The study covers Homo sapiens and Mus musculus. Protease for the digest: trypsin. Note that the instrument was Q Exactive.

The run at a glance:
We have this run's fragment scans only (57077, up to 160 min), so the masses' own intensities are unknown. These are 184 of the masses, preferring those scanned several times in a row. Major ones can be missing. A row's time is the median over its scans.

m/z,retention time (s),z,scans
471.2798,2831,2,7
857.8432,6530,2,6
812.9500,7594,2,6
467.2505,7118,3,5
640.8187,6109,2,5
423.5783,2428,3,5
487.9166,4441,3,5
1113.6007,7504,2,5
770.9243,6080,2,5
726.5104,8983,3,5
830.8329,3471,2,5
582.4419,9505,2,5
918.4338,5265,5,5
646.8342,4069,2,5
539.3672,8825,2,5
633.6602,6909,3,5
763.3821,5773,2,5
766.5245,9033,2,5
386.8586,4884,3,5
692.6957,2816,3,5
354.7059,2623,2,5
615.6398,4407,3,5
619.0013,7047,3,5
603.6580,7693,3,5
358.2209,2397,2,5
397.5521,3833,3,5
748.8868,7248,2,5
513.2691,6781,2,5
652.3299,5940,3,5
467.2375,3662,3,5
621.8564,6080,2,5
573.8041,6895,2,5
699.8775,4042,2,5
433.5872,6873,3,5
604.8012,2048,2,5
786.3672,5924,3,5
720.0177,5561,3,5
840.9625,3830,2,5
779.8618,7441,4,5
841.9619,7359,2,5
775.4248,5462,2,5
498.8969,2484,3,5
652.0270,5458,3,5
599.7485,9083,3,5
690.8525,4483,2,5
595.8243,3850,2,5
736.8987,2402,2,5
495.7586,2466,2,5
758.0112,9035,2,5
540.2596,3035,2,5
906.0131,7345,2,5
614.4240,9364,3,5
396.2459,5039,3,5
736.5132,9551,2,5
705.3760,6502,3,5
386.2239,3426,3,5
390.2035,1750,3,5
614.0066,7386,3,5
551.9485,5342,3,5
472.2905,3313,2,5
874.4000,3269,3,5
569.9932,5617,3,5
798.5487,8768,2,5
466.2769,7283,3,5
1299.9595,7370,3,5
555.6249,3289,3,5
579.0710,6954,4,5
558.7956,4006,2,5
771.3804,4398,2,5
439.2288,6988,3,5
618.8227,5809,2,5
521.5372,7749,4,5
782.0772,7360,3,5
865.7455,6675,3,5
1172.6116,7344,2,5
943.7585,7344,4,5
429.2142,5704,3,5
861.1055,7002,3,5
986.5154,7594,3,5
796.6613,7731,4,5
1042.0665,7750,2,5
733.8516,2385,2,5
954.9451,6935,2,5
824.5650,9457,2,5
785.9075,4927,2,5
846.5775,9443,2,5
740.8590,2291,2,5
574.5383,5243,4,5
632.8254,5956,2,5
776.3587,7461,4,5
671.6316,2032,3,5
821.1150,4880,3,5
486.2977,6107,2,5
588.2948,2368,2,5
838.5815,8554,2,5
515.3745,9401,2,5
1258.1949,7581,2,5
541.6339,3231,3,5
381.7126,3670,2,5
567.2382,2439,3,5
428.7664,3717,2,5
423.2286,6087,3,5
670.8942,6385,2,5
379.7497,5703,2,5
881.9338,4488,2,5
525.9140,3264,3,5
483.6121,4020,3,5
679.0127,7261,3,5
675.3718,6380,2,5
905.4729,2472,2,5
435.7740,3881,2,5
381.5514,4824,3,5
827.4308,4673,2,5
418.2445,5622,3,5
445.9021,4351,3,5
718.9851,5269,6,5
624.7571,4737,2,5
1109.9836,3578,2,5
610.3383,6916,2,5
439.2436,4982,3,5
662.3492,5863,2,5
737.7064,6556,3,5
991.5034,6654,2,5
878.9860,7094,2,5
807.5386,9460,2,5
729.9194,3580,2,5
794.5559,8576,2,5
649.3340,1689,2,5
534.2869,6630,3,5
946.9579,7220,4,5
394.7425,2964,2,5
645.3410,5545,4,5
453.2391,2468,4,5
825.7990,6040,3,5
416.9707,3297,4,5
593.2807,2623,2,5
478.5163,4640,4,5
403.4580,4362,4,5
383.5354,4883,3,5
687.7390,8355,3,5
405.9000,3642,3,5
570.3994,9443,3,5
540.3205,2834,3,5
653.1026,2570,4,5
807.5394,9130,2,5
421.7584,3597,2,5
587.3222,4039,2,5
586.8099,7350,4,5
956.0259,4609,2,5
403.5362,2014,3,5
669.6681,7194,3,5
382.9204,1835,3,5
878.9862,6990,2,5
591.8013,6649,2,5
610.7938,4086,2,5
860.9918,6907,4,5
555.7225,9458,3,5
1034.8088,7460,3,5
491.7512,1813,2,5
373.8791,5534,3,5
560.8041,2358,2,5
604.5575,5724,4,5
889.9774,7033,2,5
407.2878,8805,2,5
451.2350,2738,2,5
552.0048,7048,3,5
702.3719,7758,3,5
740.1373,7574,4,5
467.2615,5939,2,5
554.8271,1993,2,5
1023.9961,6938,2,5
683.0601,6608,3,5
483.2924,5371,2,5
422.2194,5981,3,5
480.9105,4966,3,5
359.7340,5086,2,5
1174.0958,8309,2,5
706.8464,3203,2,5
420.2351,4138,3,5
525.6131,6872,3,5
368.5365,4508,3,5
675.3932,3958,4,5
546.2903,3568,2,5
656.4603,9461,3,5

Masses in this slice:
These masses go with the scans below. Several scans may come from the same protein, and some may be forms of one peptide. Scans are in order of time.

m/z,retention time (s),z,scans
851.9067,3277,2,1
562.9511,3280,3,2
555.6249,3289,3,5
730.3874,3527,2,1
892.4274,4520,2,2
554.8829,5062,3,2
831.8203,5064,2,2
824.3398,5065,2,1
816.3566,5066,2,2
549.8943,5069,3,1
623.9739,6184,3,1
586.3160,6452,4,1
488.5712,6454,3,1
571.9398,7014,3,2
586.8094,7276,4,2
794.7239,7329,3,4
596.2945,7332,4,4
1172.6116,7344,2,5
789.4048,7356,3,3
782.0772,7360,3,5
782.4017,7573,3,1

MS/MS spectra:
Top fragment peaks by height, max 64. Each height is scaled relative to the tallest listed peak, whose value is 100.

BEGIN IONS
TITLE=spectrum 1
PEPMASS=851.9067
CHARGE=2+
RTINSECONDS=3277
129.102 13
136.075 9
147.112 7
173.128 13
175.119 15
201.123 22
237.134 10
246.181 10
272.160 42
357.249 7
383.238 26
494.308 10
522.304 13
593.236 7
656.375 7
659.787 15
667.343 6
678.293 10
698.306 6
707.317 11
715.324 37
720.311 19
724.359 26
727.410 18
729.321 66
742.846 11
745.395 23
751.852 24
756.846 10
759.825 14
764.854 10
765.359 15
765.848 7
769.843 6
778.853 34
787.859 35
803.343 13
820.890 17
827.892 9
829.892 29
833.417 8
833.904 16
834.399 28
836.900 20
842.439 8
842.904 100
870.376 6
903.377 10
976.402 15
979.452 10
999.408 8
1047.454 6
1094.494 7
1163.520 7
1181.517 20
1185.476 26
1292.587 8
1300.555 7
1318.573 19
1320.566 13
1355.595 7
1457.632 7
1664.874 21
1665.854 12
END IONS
Sequence: TVAIHSDVDASSVHVK with a calcium ion in place of two protons (+37.947 Da); the site is not settled (prob. 0.90)
Source protein: Propionyl-CoA carboxylase alpha chain, mitochondrial (PCCA, P05165)
Labelled peaks:
* 147.112 = y1
* 246.181 = y2
* 383.238 = y3
* 656.375 = y6
* 727.410 = y7
* 979.452 = y9
* 1181.517 = y11
* 1318.573 = y12
* 659.787 = y12^2
* 751.852 = y14^2
* 201.123 = b2
* 272.160 = b3
* 522.304 = b5
* 724.359 = b7
* 976.402 = b9
* 1047.454 = b10
* 1320.566 = b13
* 1457.632 = b14
* 729.321 = b14^2
* 778.853 = b15^2
* 129.102 = y1-H2O
* 1300.555 = y12-H2O
* 707.317 = y13-H2O^2
* 742.846 = y14-H2O^2
* 720.311 = b14-H2O^2
* 769.843 = b15-H2O^2
* 173.128 = a2
* 494.308 = a5
* 1292.587 = a13
* 842.904 = precursor-H2O^2
* 237.134 = int VH

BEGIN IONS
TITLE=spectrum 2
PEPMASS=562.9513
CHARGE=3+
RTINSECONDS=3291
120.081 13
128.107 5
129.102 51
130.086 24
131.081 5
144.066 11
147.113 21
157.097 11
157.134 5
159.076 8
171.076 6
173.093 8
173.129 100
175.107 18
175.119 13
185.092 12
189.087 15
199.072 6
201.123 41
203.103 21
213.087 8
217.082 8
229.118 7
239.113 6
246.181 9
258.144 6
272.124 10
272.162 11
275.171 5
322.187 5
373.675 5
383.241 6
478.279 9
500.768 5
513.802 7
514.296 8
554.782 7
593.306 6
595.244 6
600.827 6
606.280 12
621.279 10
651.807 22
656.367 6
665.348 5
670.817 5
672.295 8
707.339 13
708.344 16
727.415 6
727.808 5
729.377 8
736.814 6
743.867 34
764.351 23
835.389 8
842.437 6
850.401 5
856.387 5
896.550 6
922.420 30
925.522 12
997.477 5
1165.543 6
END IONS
Against scan 1, the neutral mass is about 15.97 Da lighter. Shared peaks include that scan's b2, b3, y1, y2, y3, y6 and y7. Shifted by that mass, divided by the ion's charge: scan 1's y11 to 1165.543, y12^2 to 651.807, y14^2 to 743.867.
Sequence: TVAIHSDVDASSVHVK + a sodium ion in place of a proton (+21.982 Da) (site open) (prob. 0.90)
Source protein: Propionyl-CoA carboxylase alpha chain, mitochondrial (PCCA, P05165)
Labelled peaks:
* 147.113 = y1
* 246.181 = y2
* 383.241 = y3
* 656.367 = y6
* 727.415 = y7
* 842.437 = y8
* 1165.543 = y11
* 651.807 = y12^2
* 708.344 = y13^2
* 743.867 = y14^2
* 201.123 = b2
* 272.162 = b3
* 373.675 = b7^2
* 129.102 = y1-H2O
* 130.086 = y1-NH3
* 173.129 = a2
* 322.187 = int AIH

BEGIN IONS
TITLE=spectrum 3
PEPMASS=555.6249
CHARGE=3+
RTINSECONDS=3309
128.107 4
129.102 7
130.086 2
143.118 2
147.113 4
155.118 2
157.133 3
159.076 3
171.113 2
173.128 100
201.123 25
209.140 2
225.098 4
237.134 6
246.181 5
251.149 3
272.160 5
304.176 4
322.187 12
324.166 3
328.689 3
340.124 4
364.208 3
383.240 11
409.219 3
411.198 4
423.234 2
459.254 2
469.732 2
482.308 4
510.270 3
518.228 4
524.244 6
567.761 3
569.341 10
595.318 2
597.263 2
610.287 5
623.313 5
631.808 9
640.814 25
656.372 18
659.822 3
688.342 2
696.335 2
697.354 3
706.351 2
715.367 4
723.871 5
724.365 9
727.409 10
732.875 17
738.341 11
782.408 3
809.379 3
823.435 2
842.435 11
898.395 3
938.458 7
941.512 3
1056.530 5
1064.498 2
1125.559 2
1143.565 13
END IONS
Compared with scan 2, the neutral mass is about 21.98 Da lighter. Recurring here: scan 2's b2, b3, y1, y2, y3, y6, y7 and y8. Moved by the same mass, divided by the ion's charge: that scan's y11 to 1143.565, y12^2 to 640.814, y13^2 to 697.354, y14^2 to 732.875.
Sequence: TVAIHSDVDASSVHVK (prob. 0.99)
Source protein: Propionyl-CoA carboxylase alpha chain, mitochondrial (PCCA, P05165)
Labelled peaks:
* 147.113 = y1
* 246.181 = y2
* 383.240 = y3
* 482.308 = y4
* 569.341 = y5
* 656.372 = y6
* 328.689 = y6^2
* 727.409 = y7
* 364.208 = y7^2
* 842.435 = y8
* 941.512 = y9
* 1056.530 = y10
* 1143.565 = y11
* 640.814 = y12^2
* 697.354 = y13^2
* 732.875 = y14^2
* 782.408 = y15^2
* 201.123 = b2
* 272.160 = b3
* 724.365 = b7
* 823.435 = b8
* 938.458 = b9
* 469.732 = b9^2
* 129.102 = y1-H2O
* 130.086 = y1-NH3
* 1125.559 = y11-H2O
* 631.808 = y12-H2O^2
* 723.871 = y14-H2O^2
* 706.351 = b7-H2O
* 173.128 = a2
* 143.118 = int VA-CO
* 159.076 = int AS
* 171.113 = int VA
* 209.140 = int VH-CO
* 225.098 = int HS
* 237.134 = int VH
* 251.149 = int IH
* 322.187 = int AIH
* 324.166 = int SVH
* 340.124 = int HSD
* 409.219 = int AIHS
* 411.198 = int SSVH
* 423.234 = int SVHV

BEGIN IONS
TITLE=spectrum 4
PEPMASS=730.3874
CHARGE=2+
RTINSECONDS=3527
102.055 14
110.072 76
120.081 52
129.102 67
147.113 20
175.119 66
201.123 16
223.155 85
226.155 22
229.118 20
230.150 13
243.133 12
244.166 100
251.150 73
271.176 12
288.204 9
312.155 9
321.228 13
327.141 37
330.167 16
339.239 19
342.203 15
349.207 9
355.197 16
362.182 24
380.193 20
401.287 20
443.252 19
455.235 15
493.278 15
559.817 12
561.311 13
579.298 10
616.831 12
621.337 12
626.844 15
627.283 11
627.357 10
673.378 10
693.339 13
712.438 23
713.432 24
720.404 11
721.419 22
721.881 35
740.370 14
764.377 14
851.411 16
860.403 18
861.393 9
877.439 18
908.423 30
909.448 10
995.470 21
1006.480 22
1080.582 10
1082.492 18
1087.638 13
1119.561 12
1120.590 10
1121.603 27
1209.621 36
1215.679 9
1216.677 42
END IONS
Sequence: HIEIQVLGDKHGN (prob. 0.99)
Source protein: Propionyl-CoA carboxylase alpha chain, mitochondrial (PCCA, P05165)
Labelled peaks:
* 327.141 = y3
* 455.235 = y4
* 627.283 = y6
* 740.370 = y7
* 1080.582 = y10
* 1209.621 = y11
* 251.150 = b2
* 380.193 = b3
* 493.278 = b4
* 621.337 = b5
* 720.404 = b6
* 362.182 = b3-H2O
* 626.844 = b11-H2O^2
* 223.155 = a2
* 102.055 = Imm-E
* 110.072 = Imm-H

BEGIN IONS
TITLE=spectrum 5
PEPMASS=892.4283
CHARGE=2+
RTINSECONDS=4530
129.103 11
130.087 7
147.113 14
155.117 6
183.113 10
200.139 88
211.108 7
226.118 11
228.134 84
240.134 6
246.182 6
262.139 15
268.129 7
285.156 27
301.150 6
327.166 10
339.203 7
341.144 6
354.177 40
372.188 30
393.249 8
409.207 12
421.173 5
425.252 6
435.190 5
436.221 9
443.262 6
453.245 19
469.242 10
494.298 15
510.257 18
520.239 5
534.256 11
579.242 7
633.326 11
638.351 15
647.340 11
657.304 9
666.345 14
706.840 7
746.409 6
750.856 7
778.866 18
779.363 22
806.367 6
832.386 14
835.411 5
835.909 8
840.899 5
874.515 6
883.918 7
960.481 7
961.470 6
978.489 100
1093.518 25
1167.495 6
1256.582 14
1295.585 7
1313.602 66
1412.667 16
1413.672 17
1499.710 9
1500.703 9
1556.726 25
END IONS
Sequence: NLGSVGYDPNEKTFDK (prob. 0.99)
Source protein: Propionyl-CoA carboxylase alpha chain, mitochondrial (PCCA, P05165)
Labelled peaks:
* 147.113 = y1
* 262.139 = y2
* 409.207 = y3
* 510.257 = y4
* 638.351 = y5
* 978.489 = y8
* 1093.518 = y9
* 1256.582 = y10
* 1313.602 = y11
* 657.304 = y11^2
* 1412.667 = y12
* 706.840 = y12^2
* 1499.710 = y13
* 1556.726 = y14
* 778.866 = y14^2
* 835.411 = y15^2
* 228.134 = b2
* 285.156 = b3
* 372.188 = b4
* 806.367 = b8
* 129.103 = y1-H2O
* 130.087 = y1-NH3
* 960.481 = y8-H2O
* 961.470 = y8-NH3
* 1295.585 = y11-H2O
* 211.108 = b2-NH3
* 268.129 = b3-NH3
* 354.177 = b4-H2O
* 453.245 = b5-H2O
* 200.139 = a2
* 883.918 = precursor-NH3^2
* 301.150 = int GSVG
* 341.144 = int PNE
* 435.190 = int VGYD
* 469.242 = int PNEK
* 779.363 = y14^2 iso1
* 835.909 = y15^2 iso1
* 1413.672 = y12 iso1
* 1500.703 = y13 iso1

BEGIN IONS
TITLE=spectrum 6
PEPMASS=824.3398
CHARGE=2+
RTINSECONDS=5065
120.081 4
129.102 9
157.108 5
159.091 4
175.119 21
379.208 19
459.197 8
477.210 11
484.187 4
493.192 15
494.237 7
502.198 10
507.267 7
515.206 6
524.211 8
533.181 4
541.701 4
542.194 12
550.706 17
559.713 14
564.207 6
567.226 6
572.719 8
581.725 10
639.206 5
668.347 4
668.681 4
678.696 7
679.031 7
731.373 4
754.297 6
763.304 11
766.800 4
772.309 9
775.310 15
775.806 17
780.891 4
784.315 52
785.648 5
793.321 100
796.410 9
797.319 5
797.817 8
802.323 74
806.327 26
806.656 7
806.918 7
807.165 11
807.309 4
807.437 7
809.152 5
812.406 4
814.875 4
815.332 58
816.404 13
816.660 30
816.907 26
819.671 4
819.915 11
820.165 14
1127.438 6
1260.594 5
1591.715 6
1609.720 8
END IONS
Sequence: IAWDDEETRDGFR plus a calcium ion in place of two protons (+37.947 Da), site not determined (prob. 0.40); else something unlisted (prob. 0.60)
Source protein: Propionyl-CoA carboxylase alpha chain, mitochondrial (PCCA, P05165), if the peptide is right
Labelled peaks:
* 175.119 = y1
* 379.208 = y3
* 494.237 = y4
* 639.206 = b5
* 157.108 = y1-H2O
* 477.210 = y4-NH3
* 815.332 = precursor-H2O^2
* 120.081 = Imm-F
* 159.091 = Imm-W

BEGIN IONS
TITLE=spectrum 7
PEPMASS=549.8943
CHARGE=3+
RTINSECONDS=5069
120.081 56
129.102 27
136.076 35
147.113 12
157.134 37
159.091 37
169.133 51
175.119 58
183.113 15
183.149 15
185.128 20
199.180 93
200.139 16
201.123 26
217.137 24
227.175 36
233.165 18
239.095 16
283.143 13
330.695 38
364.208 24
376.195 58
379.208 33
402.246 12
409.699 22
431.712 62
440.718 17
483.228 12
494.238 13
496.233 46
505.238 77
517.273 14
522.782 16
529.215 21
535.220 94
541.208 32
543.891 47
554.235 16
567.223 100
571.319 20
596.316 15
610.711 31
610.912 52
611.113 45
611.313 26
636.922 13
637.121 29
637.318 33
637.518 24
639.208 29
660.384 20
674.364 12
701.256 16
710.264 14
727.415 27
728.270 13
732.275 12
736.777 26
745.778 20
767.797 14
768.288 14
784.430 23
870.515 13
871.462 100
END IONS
Sequence: IAWDDEETRDGFR + a calcium ion in place of two protons (+37.947 Da) (site open) (prob. 0.90)
Source protein: Propionyl-CoA carboxylase alpha chain, mitochondrial (PCCA, P05165)
Labelled peaks:
* 175.119 = y1
* 379.208 = y3
* 494.238 = y4
* 376.195 = y6^2
* 440.718 = y7^2
* 505.238 = y8^2
* 732.275 = y11^2
* 767.797 = y12^2
* 185.128 = b2
* 639.208 = b5
* 431.712 = y7-H2O^2
* 496.233 = y8-H2O^2
* 157.134 = a2
* 543.891 = precursor-H2O^3
* 120.081 = Imm-F
* 159.091 = Imm-W

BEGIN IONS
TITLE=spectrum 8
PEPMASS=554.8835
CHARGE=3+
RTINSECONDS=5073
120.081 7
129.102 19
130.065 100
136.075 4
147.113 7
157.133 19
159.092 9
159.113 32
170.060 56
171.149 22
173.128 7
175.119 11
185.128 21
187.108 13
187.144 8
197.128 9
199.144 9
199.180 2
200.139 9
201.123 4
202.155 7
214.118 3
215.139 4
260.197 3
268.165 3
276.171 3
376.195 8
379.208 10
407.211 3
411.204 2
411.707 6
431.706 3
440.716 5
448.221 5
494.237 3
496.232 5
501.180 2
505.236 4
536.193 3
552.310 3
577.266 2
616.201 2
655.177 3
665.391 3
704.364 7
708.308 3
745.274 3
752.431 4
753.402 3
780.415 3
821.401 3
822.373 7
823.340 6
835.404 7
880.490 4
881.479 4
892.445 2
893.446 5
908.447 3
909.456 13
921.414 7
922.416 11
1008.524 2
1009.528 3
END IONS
Relative to scan 7, this peptide measures about 14.97 Da heavier. Recurring here: that scan's b2, y1, y3, y4, y6^2, y7^2 and y8^2.
Sequence: IAWDDEETRDGFR and an iron(III) ion in place of three protons (+52.911 Da), position not fixed by the fragments (prob. 0.75); else something unlisted (prob. 0.25)
Source protein: Propionyl-CoA carboxylase alpha chain, mitochondrial (PCCA, P05165), if the peptide is right
Labelled peaks:
* 175.119 = y1
* 379.208 = y3
* 494.237 = y4
* 376.195 = y6^2
* 440.716 = y7^2
* 505.236 = y8^2
* 185.128 = b2
* 496.232 = y8-H2O^2
* 157.133 = a2
* 120.081 = Imm-F
* 159.092 = Imm-W

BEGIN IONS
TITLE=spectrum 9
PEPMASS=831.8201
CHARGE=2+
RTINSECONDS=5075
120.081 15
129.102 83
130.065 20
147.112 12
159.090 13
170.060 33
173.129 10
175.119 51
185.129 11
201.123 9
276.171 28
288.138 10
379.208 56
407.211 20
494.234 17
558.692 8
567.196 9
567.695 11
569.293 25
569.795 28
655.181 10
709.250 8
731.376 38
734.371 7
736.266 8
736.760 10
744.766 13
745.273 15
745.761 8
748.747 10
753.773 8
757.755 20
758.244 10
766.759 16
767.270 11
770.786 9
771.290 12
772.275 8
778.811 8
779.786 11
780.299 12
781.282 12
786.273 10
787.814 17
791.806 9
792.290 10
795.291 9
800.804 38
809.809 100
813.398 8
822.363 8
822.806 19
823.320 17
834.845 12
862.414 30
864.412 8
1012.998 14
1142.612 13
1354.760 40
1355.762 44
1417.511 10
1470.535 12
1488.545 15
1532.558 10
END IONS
Sequence: IAWDDEETRDGFR + an iron(III) ion in place of three protons (+52.911 Da) (site open) (prob. 0.40); else something unlisted (prob. 0.60)
Source protein: Propionyl-CoA carboxylase alpha chain, mitochondrial (PCCA, P05165), if the peptide is right
Labelled peaks:
* 175.119 = y1
* 379.208 = y3
* 494.234 = y4
* 185.129 = b2
* 744.766 = b12^2
* 862.414 = y7-H2O
* 766.759 = y12-NH3^2
* 120.081 = Imm-F
* 159.090 = Imm-W
* 745.273 = b12^2 iso1

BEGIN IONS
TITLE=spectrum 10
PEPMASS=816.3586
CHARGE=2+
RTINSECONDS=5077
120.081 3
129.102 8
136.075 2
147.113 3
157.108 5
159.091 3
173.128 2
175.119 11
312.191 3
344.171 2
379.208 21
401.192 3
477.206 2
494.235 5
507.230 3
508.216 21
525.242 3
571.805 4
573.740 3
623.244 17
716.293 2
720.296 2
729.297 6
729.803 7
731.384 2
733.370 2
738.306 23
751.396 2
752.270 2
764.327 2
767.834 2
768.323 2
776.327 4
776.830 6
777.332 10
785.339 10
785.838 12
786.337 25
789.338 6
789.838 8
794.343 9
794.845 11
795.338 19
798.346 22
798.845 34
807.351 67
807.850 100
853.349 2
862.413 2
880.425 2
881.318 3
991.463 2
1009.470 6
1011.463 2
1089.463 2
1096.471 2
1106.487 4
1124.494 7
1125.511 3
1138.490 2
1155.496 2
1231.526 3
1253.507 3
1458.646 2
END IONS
Compared with scan 7, the neutral mass is about 15.96 Da lighter. Shared peaks include scan 7's y1, y3 and y4. Shifted by that mass: that scan's b5 to 623.244.
Sequence: IAWDDEETRDGFR plus a sodium ion in place of a proton (+21.982 Da), site not determined (prob. 0.90)
Source protein: Propionyl-CoA carboxylase alpha chain, mitochondrial (PCCA, P05165)
Labelled peaks:
* 175.119 = y1
* 379.208 = y3
* 494.235 = y4
* 880.425 = y7
* 1009.470 = y8
* 1124.494 = y9
* 508.216 = b4
* 623.244 = b5
* 881.318 = b7
* 1138.490 = b9
* 1253.507 = b10
* 729.297 = b12^2
* 157.108 = y1-H2O
* 477.206 = y4-NH3
* 733.370 = y6-H2O
* 862.413 = y7-H2O
* 991.463 = y8-H2O
* 1106.487 = y9-H2O
* 720.296 = b12-H2O^2
* 807.351 = precursor-H2O^2
* 807.850 = precursor-NH3^2
* 120.081 = Imm-F
* 159.091 = Imm-W
* 729.803 = b12^2 iso1

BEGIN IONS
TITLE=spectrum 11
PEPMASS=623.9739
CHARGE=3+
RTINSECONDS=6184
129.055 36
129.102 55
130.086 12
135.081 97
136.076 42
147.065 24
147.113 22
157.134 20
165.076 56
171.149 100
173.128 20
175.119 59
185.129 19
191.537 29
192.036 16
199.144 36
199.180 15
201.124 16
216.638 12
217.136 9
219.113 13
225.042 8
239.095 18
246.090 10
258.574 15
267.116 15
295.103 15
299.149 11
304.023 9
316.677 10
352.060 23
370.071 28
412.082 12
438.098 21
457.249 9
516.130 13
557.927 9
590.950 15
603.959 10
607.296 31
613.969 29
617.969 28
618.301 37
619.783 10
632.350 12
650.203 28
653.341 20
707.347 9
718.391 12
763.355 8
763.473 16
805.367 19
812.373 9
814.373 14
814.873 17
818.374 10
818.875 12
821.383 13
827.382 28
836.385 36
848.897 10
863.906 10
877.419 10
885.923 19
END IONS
Sequence: VVEEAPSIFLDAETRR + a calcium ion in place of two protons (+37.947 Da) (site open) (prob. 0.40); else something unlisted (prob. 0.60)
Source protein: Propionyl-CoA carboxylase alpha chain, mitochondrial (PCCA, P05165), if the peptide is right
Labelled peaks:
* 175.119 = y1
* 216.638 = y3^2
* 632.350 = y5
* 316.677 = y5^2
* 707.347 = y12^2
* 836.385 = y14^2
* 557.927 = y14^3
* 885.923 = y15^2
* 590.950 = y15^3
* 199.144 = b2
* 763.355 = y13-NH3^2
* 827.382 = y14-H2O^2
* 171.149 = a2
* 617.969 = precursor-H2O^3
* 618.301 = precursor-NH3^3

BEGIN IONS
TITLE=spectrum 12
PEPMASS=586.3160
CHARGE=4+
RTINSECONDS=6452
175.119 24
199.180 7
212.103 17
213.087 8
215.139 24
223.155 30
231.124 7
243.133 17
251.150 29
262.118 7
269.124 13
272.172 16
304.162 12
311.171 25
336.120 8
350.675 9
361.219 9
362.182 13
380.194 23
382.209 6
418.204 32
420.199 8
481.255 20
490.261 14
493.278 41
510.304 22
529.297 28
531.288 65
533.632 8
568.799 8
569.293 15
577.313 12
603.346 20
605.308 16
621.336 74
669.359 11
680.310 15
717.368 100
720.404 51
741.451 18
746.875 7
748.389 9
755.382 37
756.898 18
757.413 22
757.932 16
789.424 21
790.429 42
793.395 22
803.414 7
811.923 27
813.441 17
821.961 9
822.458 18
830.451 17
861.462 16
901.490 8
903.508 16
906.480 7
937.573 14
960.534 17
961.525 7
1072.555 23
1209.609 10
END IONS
Against scan 4, this peptide measures about 882.47 Da heavier. The peaks in common include scan 4's b2, b3, b4, b5 and b6. Shifted by that mass: that scan's y3 to 1209.609 (y10 here).
Sequence: HIEIQVLGDKHGNALWLNER (prob. 0.99)
Source protein: Propionyl-CoA carboxylase alpha chain, mitochondrial (PCCA, P05165)
Labelled peaks:
* 175.119 = y1
* 304.162 = y2
* 418.204 = y3
* 531.288 = y4
* 717.368 = y5
* 830.451 = y6
* 901.490 = y7
* 1072.555 = y9
* 1209.609 = y10
* 605.308 = y10^2
* 669.359 = y11^2
* 755.382 = y13^2
* 811.923 = y14^2
* 861.462 = y15^2
* 251.150 = b2
* 380.194 = b3
* 493.278 = b4
* 621.336 = b5
* 311.171 = b5^2
* 720.404 = b6
* 481.255 = b13^3
* 756.898 = b14^2
* 813.441 = b15^2
* 906.480 = b16^2
* 350.675 = y5-NH3^2
* 746.875 = y13-NH3^2
* 803.414 = y14-NH3^2
* 362.182 = b3-H2O
* 748.389 = b14-NH3^2
* 223.155 = a2
* 215.139 = int IE-CO
* 243.133 = int IE

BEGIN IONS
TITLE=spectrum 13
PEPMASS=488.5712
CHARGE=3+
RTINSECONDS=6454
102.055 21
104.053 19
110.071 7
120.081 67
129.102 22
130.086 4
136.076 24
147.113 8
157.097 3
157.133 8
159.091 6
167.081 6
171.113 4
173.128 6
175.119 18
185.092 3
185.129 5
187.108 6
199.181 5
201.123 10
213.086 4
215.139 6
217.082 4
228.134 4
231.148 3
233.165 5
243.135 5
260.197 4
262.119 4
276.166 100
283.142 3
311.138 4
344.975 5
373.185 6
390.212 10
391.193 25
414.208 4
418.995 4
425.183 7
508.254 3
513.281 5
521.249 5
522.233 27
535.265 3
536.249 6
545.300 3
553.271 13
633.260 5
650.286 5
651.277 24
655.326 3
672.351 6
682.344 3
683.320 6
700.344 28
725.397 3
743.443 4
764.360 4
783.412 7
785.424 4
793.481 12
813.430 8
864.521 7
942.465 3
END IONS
Sequence: KNFYFLEMN(deam)TR (prob. 0.99)
Source protein: Propionyl-CoA carboxylase alpha chain, mitochondrial (PCCA, P05165)
Labelled peaks:
* 175.119 = y1
* 276.166 = y2
* 391.193 = y3
* 522.233 = y4
* 651.277 = y5
* 764.360 = y6
* 390.212 = b3
* 553.271 = b4
* 700.344 = b5
* 813.430 = b6
* 942.465 = b7
* 633.260 = y5-H2O
* 373.185 = b3-NH3
* 535.265 = b4-H2O
* 536.249 = b4-NH3
* 683.320 = b5-NH3
* 672.351 = a5
* 215.139 = int LE-CO
* 217.082 = int N(deam)T
* 243.135 = int LE
* 262.119 = int NF
* 283.142 = int FY-CO
* 311.138 = int FY
* 425.183 = int NFY
* 102.055 = Imm-E
* 104.053 = Imm-M
* 120.081 = Imm-F
* 136.076 = Imm-Y

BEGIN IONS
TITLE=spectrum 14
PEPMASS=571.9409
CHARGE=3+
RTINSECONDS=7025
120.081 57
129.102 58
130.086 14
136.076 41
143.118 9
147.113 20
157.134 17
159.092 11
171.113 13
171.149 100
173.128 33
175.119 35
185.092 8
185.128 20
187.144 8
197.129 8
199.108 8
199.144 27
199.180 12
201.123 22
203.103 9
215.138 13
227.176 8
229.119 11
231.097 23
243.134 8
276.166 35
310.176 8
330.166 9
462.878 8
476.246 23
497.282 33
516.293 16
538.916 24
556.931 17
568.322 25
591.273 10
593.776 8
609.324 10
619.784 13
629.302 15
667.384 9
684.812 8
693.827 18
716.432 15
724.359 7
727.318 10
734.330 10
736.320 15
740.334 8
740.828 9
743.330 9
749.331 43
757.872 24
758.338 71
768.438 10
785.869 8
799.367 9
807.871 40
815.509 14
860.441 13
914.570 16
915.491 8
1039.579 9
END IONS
Sequence: none found

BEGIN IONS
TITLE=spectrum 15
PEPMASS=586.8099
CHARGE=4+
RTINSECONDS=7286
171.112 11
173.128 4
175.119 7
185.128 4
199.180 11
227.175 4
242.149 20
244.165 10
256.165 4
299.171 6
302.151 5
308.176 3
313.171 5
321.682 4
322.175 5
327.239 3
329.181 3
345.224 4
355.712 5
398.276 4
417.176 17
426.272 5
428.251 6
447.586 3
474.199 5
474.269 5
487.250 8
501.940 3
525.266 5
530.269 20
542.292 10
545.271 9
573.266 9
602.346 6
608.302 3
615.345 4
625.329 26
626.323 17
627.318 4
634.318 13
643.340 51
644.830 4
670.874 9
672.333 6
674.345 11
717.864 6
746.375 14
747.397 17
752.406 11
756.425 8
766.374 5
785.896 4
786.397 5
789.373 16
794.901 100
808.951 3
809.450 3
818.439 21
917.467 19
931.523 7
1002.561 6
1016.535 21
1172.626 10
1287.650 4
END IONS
Sequence: KAEVNTIPGFDGVVKDAEEAVR (prob. 0.99)
Source protein: Propionyl-CoA carboxylase alpha chain, mitochondrial (PCCA, P05165)
Labelled peaks:
* 175.119 = y1
* 345.224 = y3
* 474.269 = y4
* 674.345 = y6
* 789.373 = y7
* 917.467 = y8
* 1016.535 = y9
* 1172.626 = y11
* 1287.650 = y12
* 717.864 = y13^2
* 746.375 = y14^2
* 794.901 = y15^2
* 530.269 = y15^3
* 329.181 = b3
* 428.251 = b4
* 542.292 = b5
* 643.340 = b6
* 322.175 = b6^2
* 756.425 = b7
* 785.896 = y15-H2O^2
* 525.266 = b5-NH3
* 625.329 = b6-H2O
* 313.171 = b6-H2O^2
* 615.345 = a6
* 171.112 = int AV
* 256.165 = int GVV
* 302.151 = int PGF
* 327.239 = int VVK
* 417.176 = int PGFD
* 474.199 = int PGFDG
* 573.266 = int PGFDGV
* 786.397 = y15-H2O^2 iso1

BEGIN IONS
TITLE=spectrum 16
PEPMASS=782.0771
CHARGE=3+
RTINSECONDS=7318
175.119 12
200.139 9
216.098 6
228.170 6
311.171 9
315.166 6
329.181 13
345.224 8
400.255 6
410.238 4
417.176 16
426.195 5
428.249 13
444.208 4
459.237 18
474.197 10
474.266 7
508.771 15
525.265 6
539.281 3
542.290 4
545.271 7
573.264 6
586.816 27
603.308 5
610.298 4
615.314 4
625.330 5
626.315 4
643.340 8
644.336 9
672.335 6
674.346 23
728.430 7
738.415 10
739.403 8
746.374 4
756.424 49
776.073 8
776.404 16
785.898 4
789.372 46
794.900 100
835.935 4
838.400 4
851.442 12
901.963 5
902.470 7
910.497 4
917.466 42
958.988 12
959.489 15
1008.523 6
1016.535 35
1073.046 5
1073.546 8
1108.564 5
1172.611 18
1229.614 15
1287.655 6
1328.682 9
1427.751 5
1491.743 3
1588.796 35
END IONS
The same neutral mass as scan 15, at another charge. Recurring here: scan 15's y4, y6, y7, y8, y9, y12, y14^2 and y15^2.
Sequence: KAEVNTIPGFDGVVKDAEEAVR (prob. 0.99)
Source protein: Propionyl-CoA carboxylase alpha chain, mitochondrial (PCCA, P05165)
Labelled peaks:
* 175.119 = y1
* 345.224 = y3
* 474.266 = y4
* 603.308 = y5
* 674.346 = y6
* 789.372 = y7
* 917.466 = y8
* 459.237 = y8^2
* 1016.535 = y9
* 508.771 = y9^2
* 586.816 = y11^2
* 1287.655 = y12
* 644.336 = y12^2
* 1491.743 = y14
* 746.374 = y14^2
* 1588.796 = y15
* 794.900 = y15^2
* 851.442 = y16^2
* 901.963 = y17^2
* 958.988 = y18^2
* 1008.523 = y19^2
* 1073.046 = y20^2
* 1108.564 = y21^2
* 200.139 = b2
* 329.181 = b3
* 428.249 = b4
* 542.290 = b5
* 643.340 = b6
* 756.424 = b7
* 910.497 = b9
* 1229.614 = b12
* 615.314 = b12^2
* 1328.682 = b13
* 1427.751 = b14
* 835.935 = b16^2
* 785.898 = y15-H2O^2
* 311.171 = b3-H2O
* 410.238 = b4-H2O
* 525.265 = b5-NH3
* 625.330 = b6-H2O
* 626.315 = b6-NH3
* 738.415 = b7-H2O
* 739.403 = b7-NH3
* 400.255 = a4
* 728.430 = a7
* 776.073 = precursor-H2O^3
* 776.404 = precursor-NH3^3
* 1172.611 = precursor^2
* 216.098 = int NT
* 228.170 = int VK
* 315.166 = int VNT
* 417.176 = int PGFD
* 444.208 = int EVNT
* 474.197 = int PGFDG
* 573.264 = int PGFDGV
* 902.470 = y17^2 iso1
* 959.489 = y18^2 iso1
* 1073.546 = y20^2 iso1

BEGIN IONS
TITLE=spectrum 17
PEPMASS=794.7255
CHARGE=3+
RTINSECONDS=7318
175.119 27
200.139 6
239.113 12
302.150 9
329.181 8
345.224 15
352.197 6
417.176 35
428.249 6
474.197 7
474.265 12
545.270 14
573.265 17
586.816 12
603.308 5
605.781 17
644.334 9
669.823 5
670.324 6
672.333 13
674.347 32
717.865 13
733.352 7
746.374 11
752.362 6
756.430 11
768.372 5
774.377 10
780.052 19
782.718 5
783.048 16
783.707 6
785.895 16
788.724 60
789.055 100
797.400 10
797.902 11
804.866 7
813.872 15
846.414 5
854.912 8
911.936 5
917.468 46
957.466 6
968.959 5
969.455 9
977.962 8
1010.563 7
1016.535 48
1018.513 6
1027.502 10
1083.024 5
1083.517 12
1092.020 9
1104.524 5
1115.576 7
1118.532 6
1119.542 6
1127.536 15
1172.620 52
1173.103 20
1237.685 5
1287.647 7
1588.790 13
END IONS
Sequence: none found

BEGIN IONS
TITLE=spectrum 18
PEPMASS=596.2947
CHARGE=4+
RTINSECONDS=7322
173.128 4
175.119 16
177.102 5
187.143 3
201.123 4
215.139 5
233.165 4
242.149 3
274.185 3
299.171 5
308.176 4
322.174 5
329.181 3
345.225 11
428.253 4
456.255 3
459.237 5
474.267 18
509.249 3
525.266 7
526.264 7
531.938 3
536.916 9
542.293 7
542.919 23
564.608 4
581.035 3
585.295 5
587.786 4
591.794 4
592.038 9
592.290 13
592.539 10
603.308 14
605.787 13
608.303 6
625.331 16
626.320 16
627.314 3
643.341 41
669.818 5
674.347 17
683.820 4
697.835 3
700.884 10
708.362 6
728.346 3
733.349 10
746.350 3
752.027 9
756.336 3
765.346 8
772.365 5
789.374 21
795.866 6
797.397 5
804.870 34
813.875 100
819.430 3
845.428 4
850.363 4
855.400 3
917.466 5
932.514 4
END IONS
Against scan 15, the neutral mass is about 37.94 Da heavier. The peaks in common include scan 15's b6, b6^2, y1, y3, y4, y6, y7 and y8. Shifted by that mass, divided by the ion's charge: that scan's y14^2 to 765.346, y15^2 to 813.875, y15^3 to 542.919.
Sequence: KAEVNTIPGFDGVVKDAEEAVR plus a calcium ion in place of two protons (+37.947 Da), site not determined (prob. 0.90)
Source protein: Propionyl-CoA carboxylase alpha chain, mitochondrial (PCCA, P05165)
Labelled peaks:
* 175.119 = y1
* 274.185 = y2
* 345.225 = y3
* 474.267 = y4
* 603.308 = y5
* 674.347 = y6
* 789.374 = y7
* 917.466 = y8
* 459.237 = y8^2
* 765.346 = y14^2
* 813.875 = y15^2
* 542.919 = y15^3
* 728.346 = y20^3
* 752.027 = y21^3
* 329.181 = b3
* 428.253 = b4
* 542.293 = b5
* 643.341 = b6
* 322.174 = b6^2
* 683.820 = b13^2
* 733.349 = b14^2
* 797.397 = b15^2
* 531.938 = b15^3
* 456.255 = y4-H2O
* 585.295 = y5-H2O
* 756.336 = y14-H2O^2
* 804.870 = y15-H2O^2
* 525.266 = b5-NH3
* 625.331 = b6-H2O
* 626.320 = b6-NH3
* 591.794 = precursor-H2O^4
* 592.038 = precursor-NH3^4
* 187.143 = int TI-CO
* 215.139 = int TI
* 592.290 = precursor-NH3^4 iso1
* 592.539 = precursor-NH3^4 iso2

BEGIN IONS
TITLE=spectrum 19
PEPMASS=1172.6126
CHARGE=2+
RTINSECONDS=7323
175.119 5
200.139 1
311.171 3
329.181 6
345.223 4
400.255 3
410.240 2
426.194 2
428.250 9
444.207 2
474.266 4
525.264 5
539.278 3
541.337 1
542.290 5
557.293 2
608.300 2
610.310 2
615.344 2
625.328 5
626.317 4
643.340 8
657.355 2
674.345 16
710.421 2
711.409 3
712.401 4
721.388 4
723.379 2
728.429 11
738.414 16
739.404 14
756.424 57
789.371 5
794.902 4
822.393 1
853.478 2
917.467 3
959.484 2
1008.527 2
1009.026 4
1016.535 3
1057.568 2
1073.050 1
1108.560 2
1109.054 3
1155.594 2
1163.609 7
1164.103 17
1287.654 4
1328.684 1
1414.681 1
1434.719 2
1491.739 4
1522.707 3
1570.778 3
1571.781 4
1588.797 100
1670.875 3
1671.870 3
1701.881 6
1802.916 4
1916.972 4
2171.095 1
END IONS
The same neutral mass as scan 15, at another charge. The peaks in common include that scan's y3, y4, y6, y7, y8, y9, y12 and y15^2.
Sequence: KAEVNTIPGFDGVVKDAEEAVR (prob. 0.99)
Source protein: Propionyl-CoA carboxylase alpha chain, mitochondrial (PCCA, P05165)
Labelled peaks:
* 175.119 = y1
* 345.223 = y3
* 474.266 = y4
* 674.345 = y6
* 789.371 = y7
* 917.467 = y8
* 1016.535 = y9
* 1287.654 = y12
* 1434.719 = y13
* 1491.739 = y14
* 1588.797 = y15
* 794.902 = y15^2
* 1701.881 = y16
* 1802.916 = y17
* 1916.972 = y18
* 1008.527 = y19^2
* 1073.050 = y20^2
* 1108.560 = y21^2
* 200.139 = b2
* 329.181 = b3
* 428.250 = b4
* 542.290 = b5
* 643.340 = b6
* 756.424 = b7
* 853.478 = b8
* 1057.568 = b10
* 1328.684 = b13
* 1670.875 = b16
* 1155.594 = y11-NH3
* 1570.778 = y15-H2O
* 1571.781 = y15-NH3
* 311.171 = b3-H2O
* 410.240 = b4-H2O
* 525.264 = b5-NH3
* 625.328 = b6-H2O
* 626.317 = b6-NH3
* 738.414 = b7-H2O
* 739.404 = b7-NH3
* 400.255 = a4
* 615.344 = a6
* 728.429 = a7
* 1163.609 = precursor-H2O^2
* 1164.103 = precursor-NH3^2
* 444.207 = int EVNT
* 1009.026 = y19^2 iso1
* 1109.054 = y21^2 iso1
* 1671.870 = b16 iso1

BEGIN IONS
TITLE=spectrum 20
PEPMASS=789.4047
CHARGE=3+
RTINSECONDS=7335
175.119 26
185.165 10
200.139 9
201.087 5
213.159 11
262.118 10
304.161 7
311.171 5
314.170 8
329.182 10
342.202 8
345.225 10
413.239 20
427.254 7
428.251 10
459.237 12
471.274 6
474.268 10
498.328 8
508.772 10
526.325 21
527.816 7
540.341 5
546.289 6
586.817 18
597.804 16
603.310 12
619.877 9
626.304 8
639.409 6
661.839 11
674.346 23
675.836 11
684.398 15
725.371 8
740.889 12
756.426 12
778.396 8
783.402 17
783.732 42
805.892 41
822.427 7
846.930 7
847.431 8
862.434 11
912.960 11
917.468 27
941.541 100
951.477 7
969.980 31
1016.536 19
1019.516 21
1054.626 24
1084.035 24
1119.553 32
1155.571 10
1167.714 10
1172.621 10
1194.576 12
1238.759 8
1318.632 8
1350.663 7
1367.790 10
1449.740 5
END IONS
Compared with scan 19, the neutral mass is about 21.98 Da heavier. Recurring here: scan 19's b4, b7, y1, y3, y4, y6, y8 and y9. Moved by the same mass, divided by the ion's charge: that scan's b13 to 1350.663, y15^2 to 805.892, y19^2 to 1019.516, y20^2 to 1084.035, y21^2 to 1119.553.
Sequence: KAEVNTIPGFDGVVKDAEEAVR with a sodium ion in place of a proton (+21.982 Da) (unlocalised) (prob. 0.90)
Source protein: Propionyl-CoA carboxylase alpha chain, mitochondrial (PCCA, P05165)
Labelled peaks:
* 175.119 = y1
* 345.225 = y3
* 474.268 = y4
* 603.310 = y5
* 674.346 = y6
* 917.468 = y8
* 459.237 = y8^2
* 1016.536 = y9
* 508.772 = y9^2
* 1172.621 = y11
* 586.817 = y11^2
* 805.892 = y15^2
* 862.434 = y16^2
* 912.960 = y17^2
* 969.980 = y18^2
* 1019.516 = y19^2
* 1084.035 = y20^2
* 1119.553 = y21^2
* 200.139 = b2
* 329.182 = b3
* 428.251 = b4
* 756.426 = b7
* 1194.576 = b11
* 626.304 = b12^2
* 1350.663 = b13
* 675.836 = b13^2
* 1449.740 = b14
* 725.371 = b14^2
* 846.930 = b16^2
* 311.171 = b3-H2O
* 783.402 = precursor-H2O^3
* 783.732 = precursor-NH3^3
* 201.087 = int AE
* 847.431 = b16^2 iso1

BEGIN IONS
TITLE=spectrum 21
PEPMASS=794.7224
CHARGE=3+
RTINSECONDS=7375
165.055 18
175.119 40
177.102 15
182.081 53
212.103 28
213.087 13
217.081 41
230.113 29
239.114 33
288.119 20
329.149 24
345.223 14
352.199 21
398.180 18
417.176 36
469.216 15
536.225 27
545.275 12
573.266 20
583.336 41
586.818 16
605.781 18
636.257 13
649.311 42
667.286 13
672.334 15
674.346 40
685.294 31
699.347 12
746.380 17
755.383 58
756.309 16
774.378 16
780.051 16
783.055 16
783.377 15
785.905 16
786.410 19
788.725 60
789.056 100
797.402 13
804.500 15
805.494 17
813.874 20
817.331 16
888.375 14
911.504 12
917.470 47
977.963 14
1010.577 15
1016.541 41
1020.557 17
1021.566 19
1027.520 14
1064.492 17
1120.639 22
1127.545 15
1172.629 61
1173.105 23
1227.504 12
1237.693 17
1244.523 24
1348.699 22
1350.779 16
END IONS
Sequence: no peptide assigned

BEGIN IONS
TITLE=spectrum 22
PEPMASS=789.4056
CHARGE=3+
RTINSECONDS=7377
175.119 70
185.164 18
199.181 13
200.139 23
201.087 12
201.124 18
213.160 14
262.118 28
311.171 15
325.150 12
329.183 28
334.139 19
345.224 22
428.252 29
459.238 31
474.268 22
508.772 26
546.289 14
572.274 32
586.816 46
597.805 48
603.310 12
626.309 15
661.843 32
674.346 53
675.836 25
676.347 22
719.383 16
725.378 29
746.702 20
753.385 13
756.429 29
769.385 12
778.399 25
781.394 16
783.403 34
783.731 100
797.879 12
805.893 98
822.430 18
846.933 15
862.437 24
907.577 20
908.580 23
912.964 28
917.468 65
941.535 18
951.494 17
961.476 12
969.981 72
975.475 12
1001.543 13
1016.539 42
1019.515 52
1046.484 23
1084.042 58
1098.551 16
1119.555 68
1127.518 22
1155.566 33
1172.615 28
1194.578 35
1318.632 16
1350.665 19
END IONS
The same precursor as scan 20. The peaks in common include scan 20's y11^2, y15^2, y16^2, y17^2, y18^2, y19^2, y20^2 and y21^2.
Sequence: KAEVNTIPGFDGVVKDAEEAVR plus a sodium ion in place of a proton (+21.982 Da), site not determined (prob. 0.90)
Source protein: Propionyl-CoA carboxylase alpha chain, mitochondrial (PCCA, P05165)
Labelled peaks:
* 175.119 = y1
* 345.224 = y3
* 474.268 = y4
* 603.310 = y5
* 674.346 = y6
* 917.468 = y8
* 459.238 = y8^2
* 1016.539 = y9
* 508.772 = y9^2
* 586.816 = y11^2
* 805.893 = y15^2
* 862.437 = y16^2
* 912.964 = y17^2
* 969.981 = y18^2
* 1019.515 = y19^2
* 1084.042 = y20^2
* 1119.555 = y21^2
* 746.702 = y21^3
* 200.139 = b2
* 329.183 = b3
* 428.252 = b4
* 756.429 = b7
* 1194.578 = b11
* 626.309 = b12^2
* 1350.665 = b13
* 675.836 = b13^2
* 725.378 = b14^2
* 846.933 = b16^2
* 961.476 = y18-NH3^2
* 311.171 = b3-H2O
* 783.403 = precursor-H2O^3
* 783.731 = precursor-NH3^3
* 201.087 = int AE

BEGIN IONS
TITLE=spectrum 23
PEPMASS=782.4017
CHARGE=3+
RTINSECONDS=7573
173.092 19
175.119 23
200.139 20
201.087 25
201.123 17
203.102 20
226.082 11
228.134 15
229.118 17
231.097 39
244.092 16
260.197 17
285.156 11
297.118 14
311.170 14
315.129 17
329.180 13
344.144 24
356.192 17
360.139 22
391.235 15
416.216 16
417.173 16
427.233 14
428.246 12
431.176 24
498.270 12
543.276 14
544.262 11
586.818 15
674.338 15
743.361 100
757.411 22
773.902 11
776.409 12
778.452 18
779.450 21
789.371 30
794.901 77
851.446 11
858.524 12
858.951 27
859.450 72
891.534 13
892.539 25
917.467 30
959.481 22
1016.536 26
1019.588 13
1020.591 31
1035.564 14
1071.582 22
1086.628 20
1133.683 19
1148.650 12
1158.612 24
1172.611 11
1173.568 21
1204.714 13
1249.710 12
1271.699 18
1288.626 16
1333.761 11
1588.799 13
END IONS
Compared with scan 19, this peptide measures about 0.97 Da heavier. Shared peaks include that scan's b4, y1, y6, y7, y8, y9, y15 and y15^2. Moved by the same mass: that scan's b5 to 543.276, b7 to 757.411.
Sequence: KAEVN(deam)TIPGFDGVVKDAEEAVR (prob. 0.95)
Source protein: Propionyl-CoA carboxylase alpha chain, mitochondrial (PCCA, P05165)
Labelled peaks:
* 175.119 = y1
* 674.338 = y6
* 789.371 = y7
* 917.467 = y8
* 1016.536 = y9
* 1172.611 = y11
* 586.818 = y11^2
* 1588.799 = y15
* 794.901 = y15^2
* 851.446 = y16^2
* 959.481 = y18^2
* 200.139 = b2
* 329.180 = b3
* 428.246 = b4
* 543.276 = b5
* 757.411 = b7
* 1173.568 = b11
* 311.170 = b3-H2O
* 776.409 = precursor-H2O^3
* 344.144 = int EVN(deam)
* 417.173 = int PGFD

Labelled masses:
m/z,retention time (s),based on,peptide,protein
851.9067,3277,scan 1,TVAIHSDVDASSVHVK with a calcium ion in place of two protons (+37.947 Da) (unlocalised),PCCA
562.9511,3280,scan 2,TVAIHSDVDASSVHVK + a sodium ion in place of a proton (+21.982 Da) (site open),PCCA
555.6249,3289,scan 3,TVAIHSDVDASSVHVK,PCCA
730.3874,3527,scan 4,HIEIQVLGDKHGN,PCCA
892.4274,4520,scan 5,NLGSVGYDPNEKTFDK,PCCA
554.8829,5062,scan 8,IAWDDEETRDGFR with an iron(III) ion in place of three protons (+52.911 Da); the site is not settled (uncertain),"PCCA, if the peptide is right"
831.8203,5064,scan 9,"IAWDDEETRDGFR, carrying an iron(III) ion in place of three protons (+52.911 Da) at an undetermined site (only a guess)","PCCA, if the peptide is right"
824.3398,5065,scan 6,"IAWDDEETRDGFR plus a calcium ion in place of two protons (+37.947 Da), site not determined (only a guess)","PCCA, if the peptide is right"
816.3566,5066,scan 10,"IAWDDEETRDGFR, carrying a sodium ion in place of a proton (+21.982 Da) at an undetermined site",PCCA
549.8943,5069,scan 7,"IAWDDEETRDGFR, carrying a calcium ion in place of two protons (+37.947 Da) at an undetermined site",PCCA
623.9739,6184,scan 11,"VVEEAPSIFLDAETRR, carrying a calcium ion in place of two protons (+37.947 Da) at an undetermined site (only a guess)","PCCA, if the peptide is right"
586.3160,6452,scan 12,HIEIQVLGDKHGNALWLNER,PCCA
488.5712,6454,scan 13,KNFYFLEMN(deam)TR,PCCA
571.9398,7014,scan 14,unknown,-
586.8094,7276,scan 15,KAEVNTIPGFDGVVKDAEEAVR,PCCA
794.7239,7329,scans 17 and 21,unknown,-
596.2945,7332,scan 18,KAEVNTIPGFDGVVKDAEEAVR + a calcium ion in place of two protons (+37.947 Da) (site open),PCCA
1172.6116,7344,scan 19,KAEVNTIPGFDGVVKDAEEAVR,PCCA
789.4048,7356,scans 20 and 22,KAEVNTIPGFDGVVKDAEEAVR with a sodium ion in place of a proton (+21.982 Da) (unlocalised),PCCA
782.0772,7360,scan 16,KAEVNTIPGFDGVVKDAEEAVR,PCCA
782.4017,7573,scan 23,KAEVN(deam)TIPGFDGVVKDAEEAVR,PCCA

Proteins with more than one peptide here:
- Scans 1, 2, 3, 4, 5, 7, 10, 12, 13, 15, 16, 18, 19, 20, 22 and 23: 7 peptides of Propionyl-CoA carboxylase alpha chain, mitochondrial (PCCA, P05165). These scans cover residues 50-65, 89-104, 186-207, 231-243, 269-288 and 343-353 of its 728 residues. Scans 6, 8, 9 and 11 may belong here too.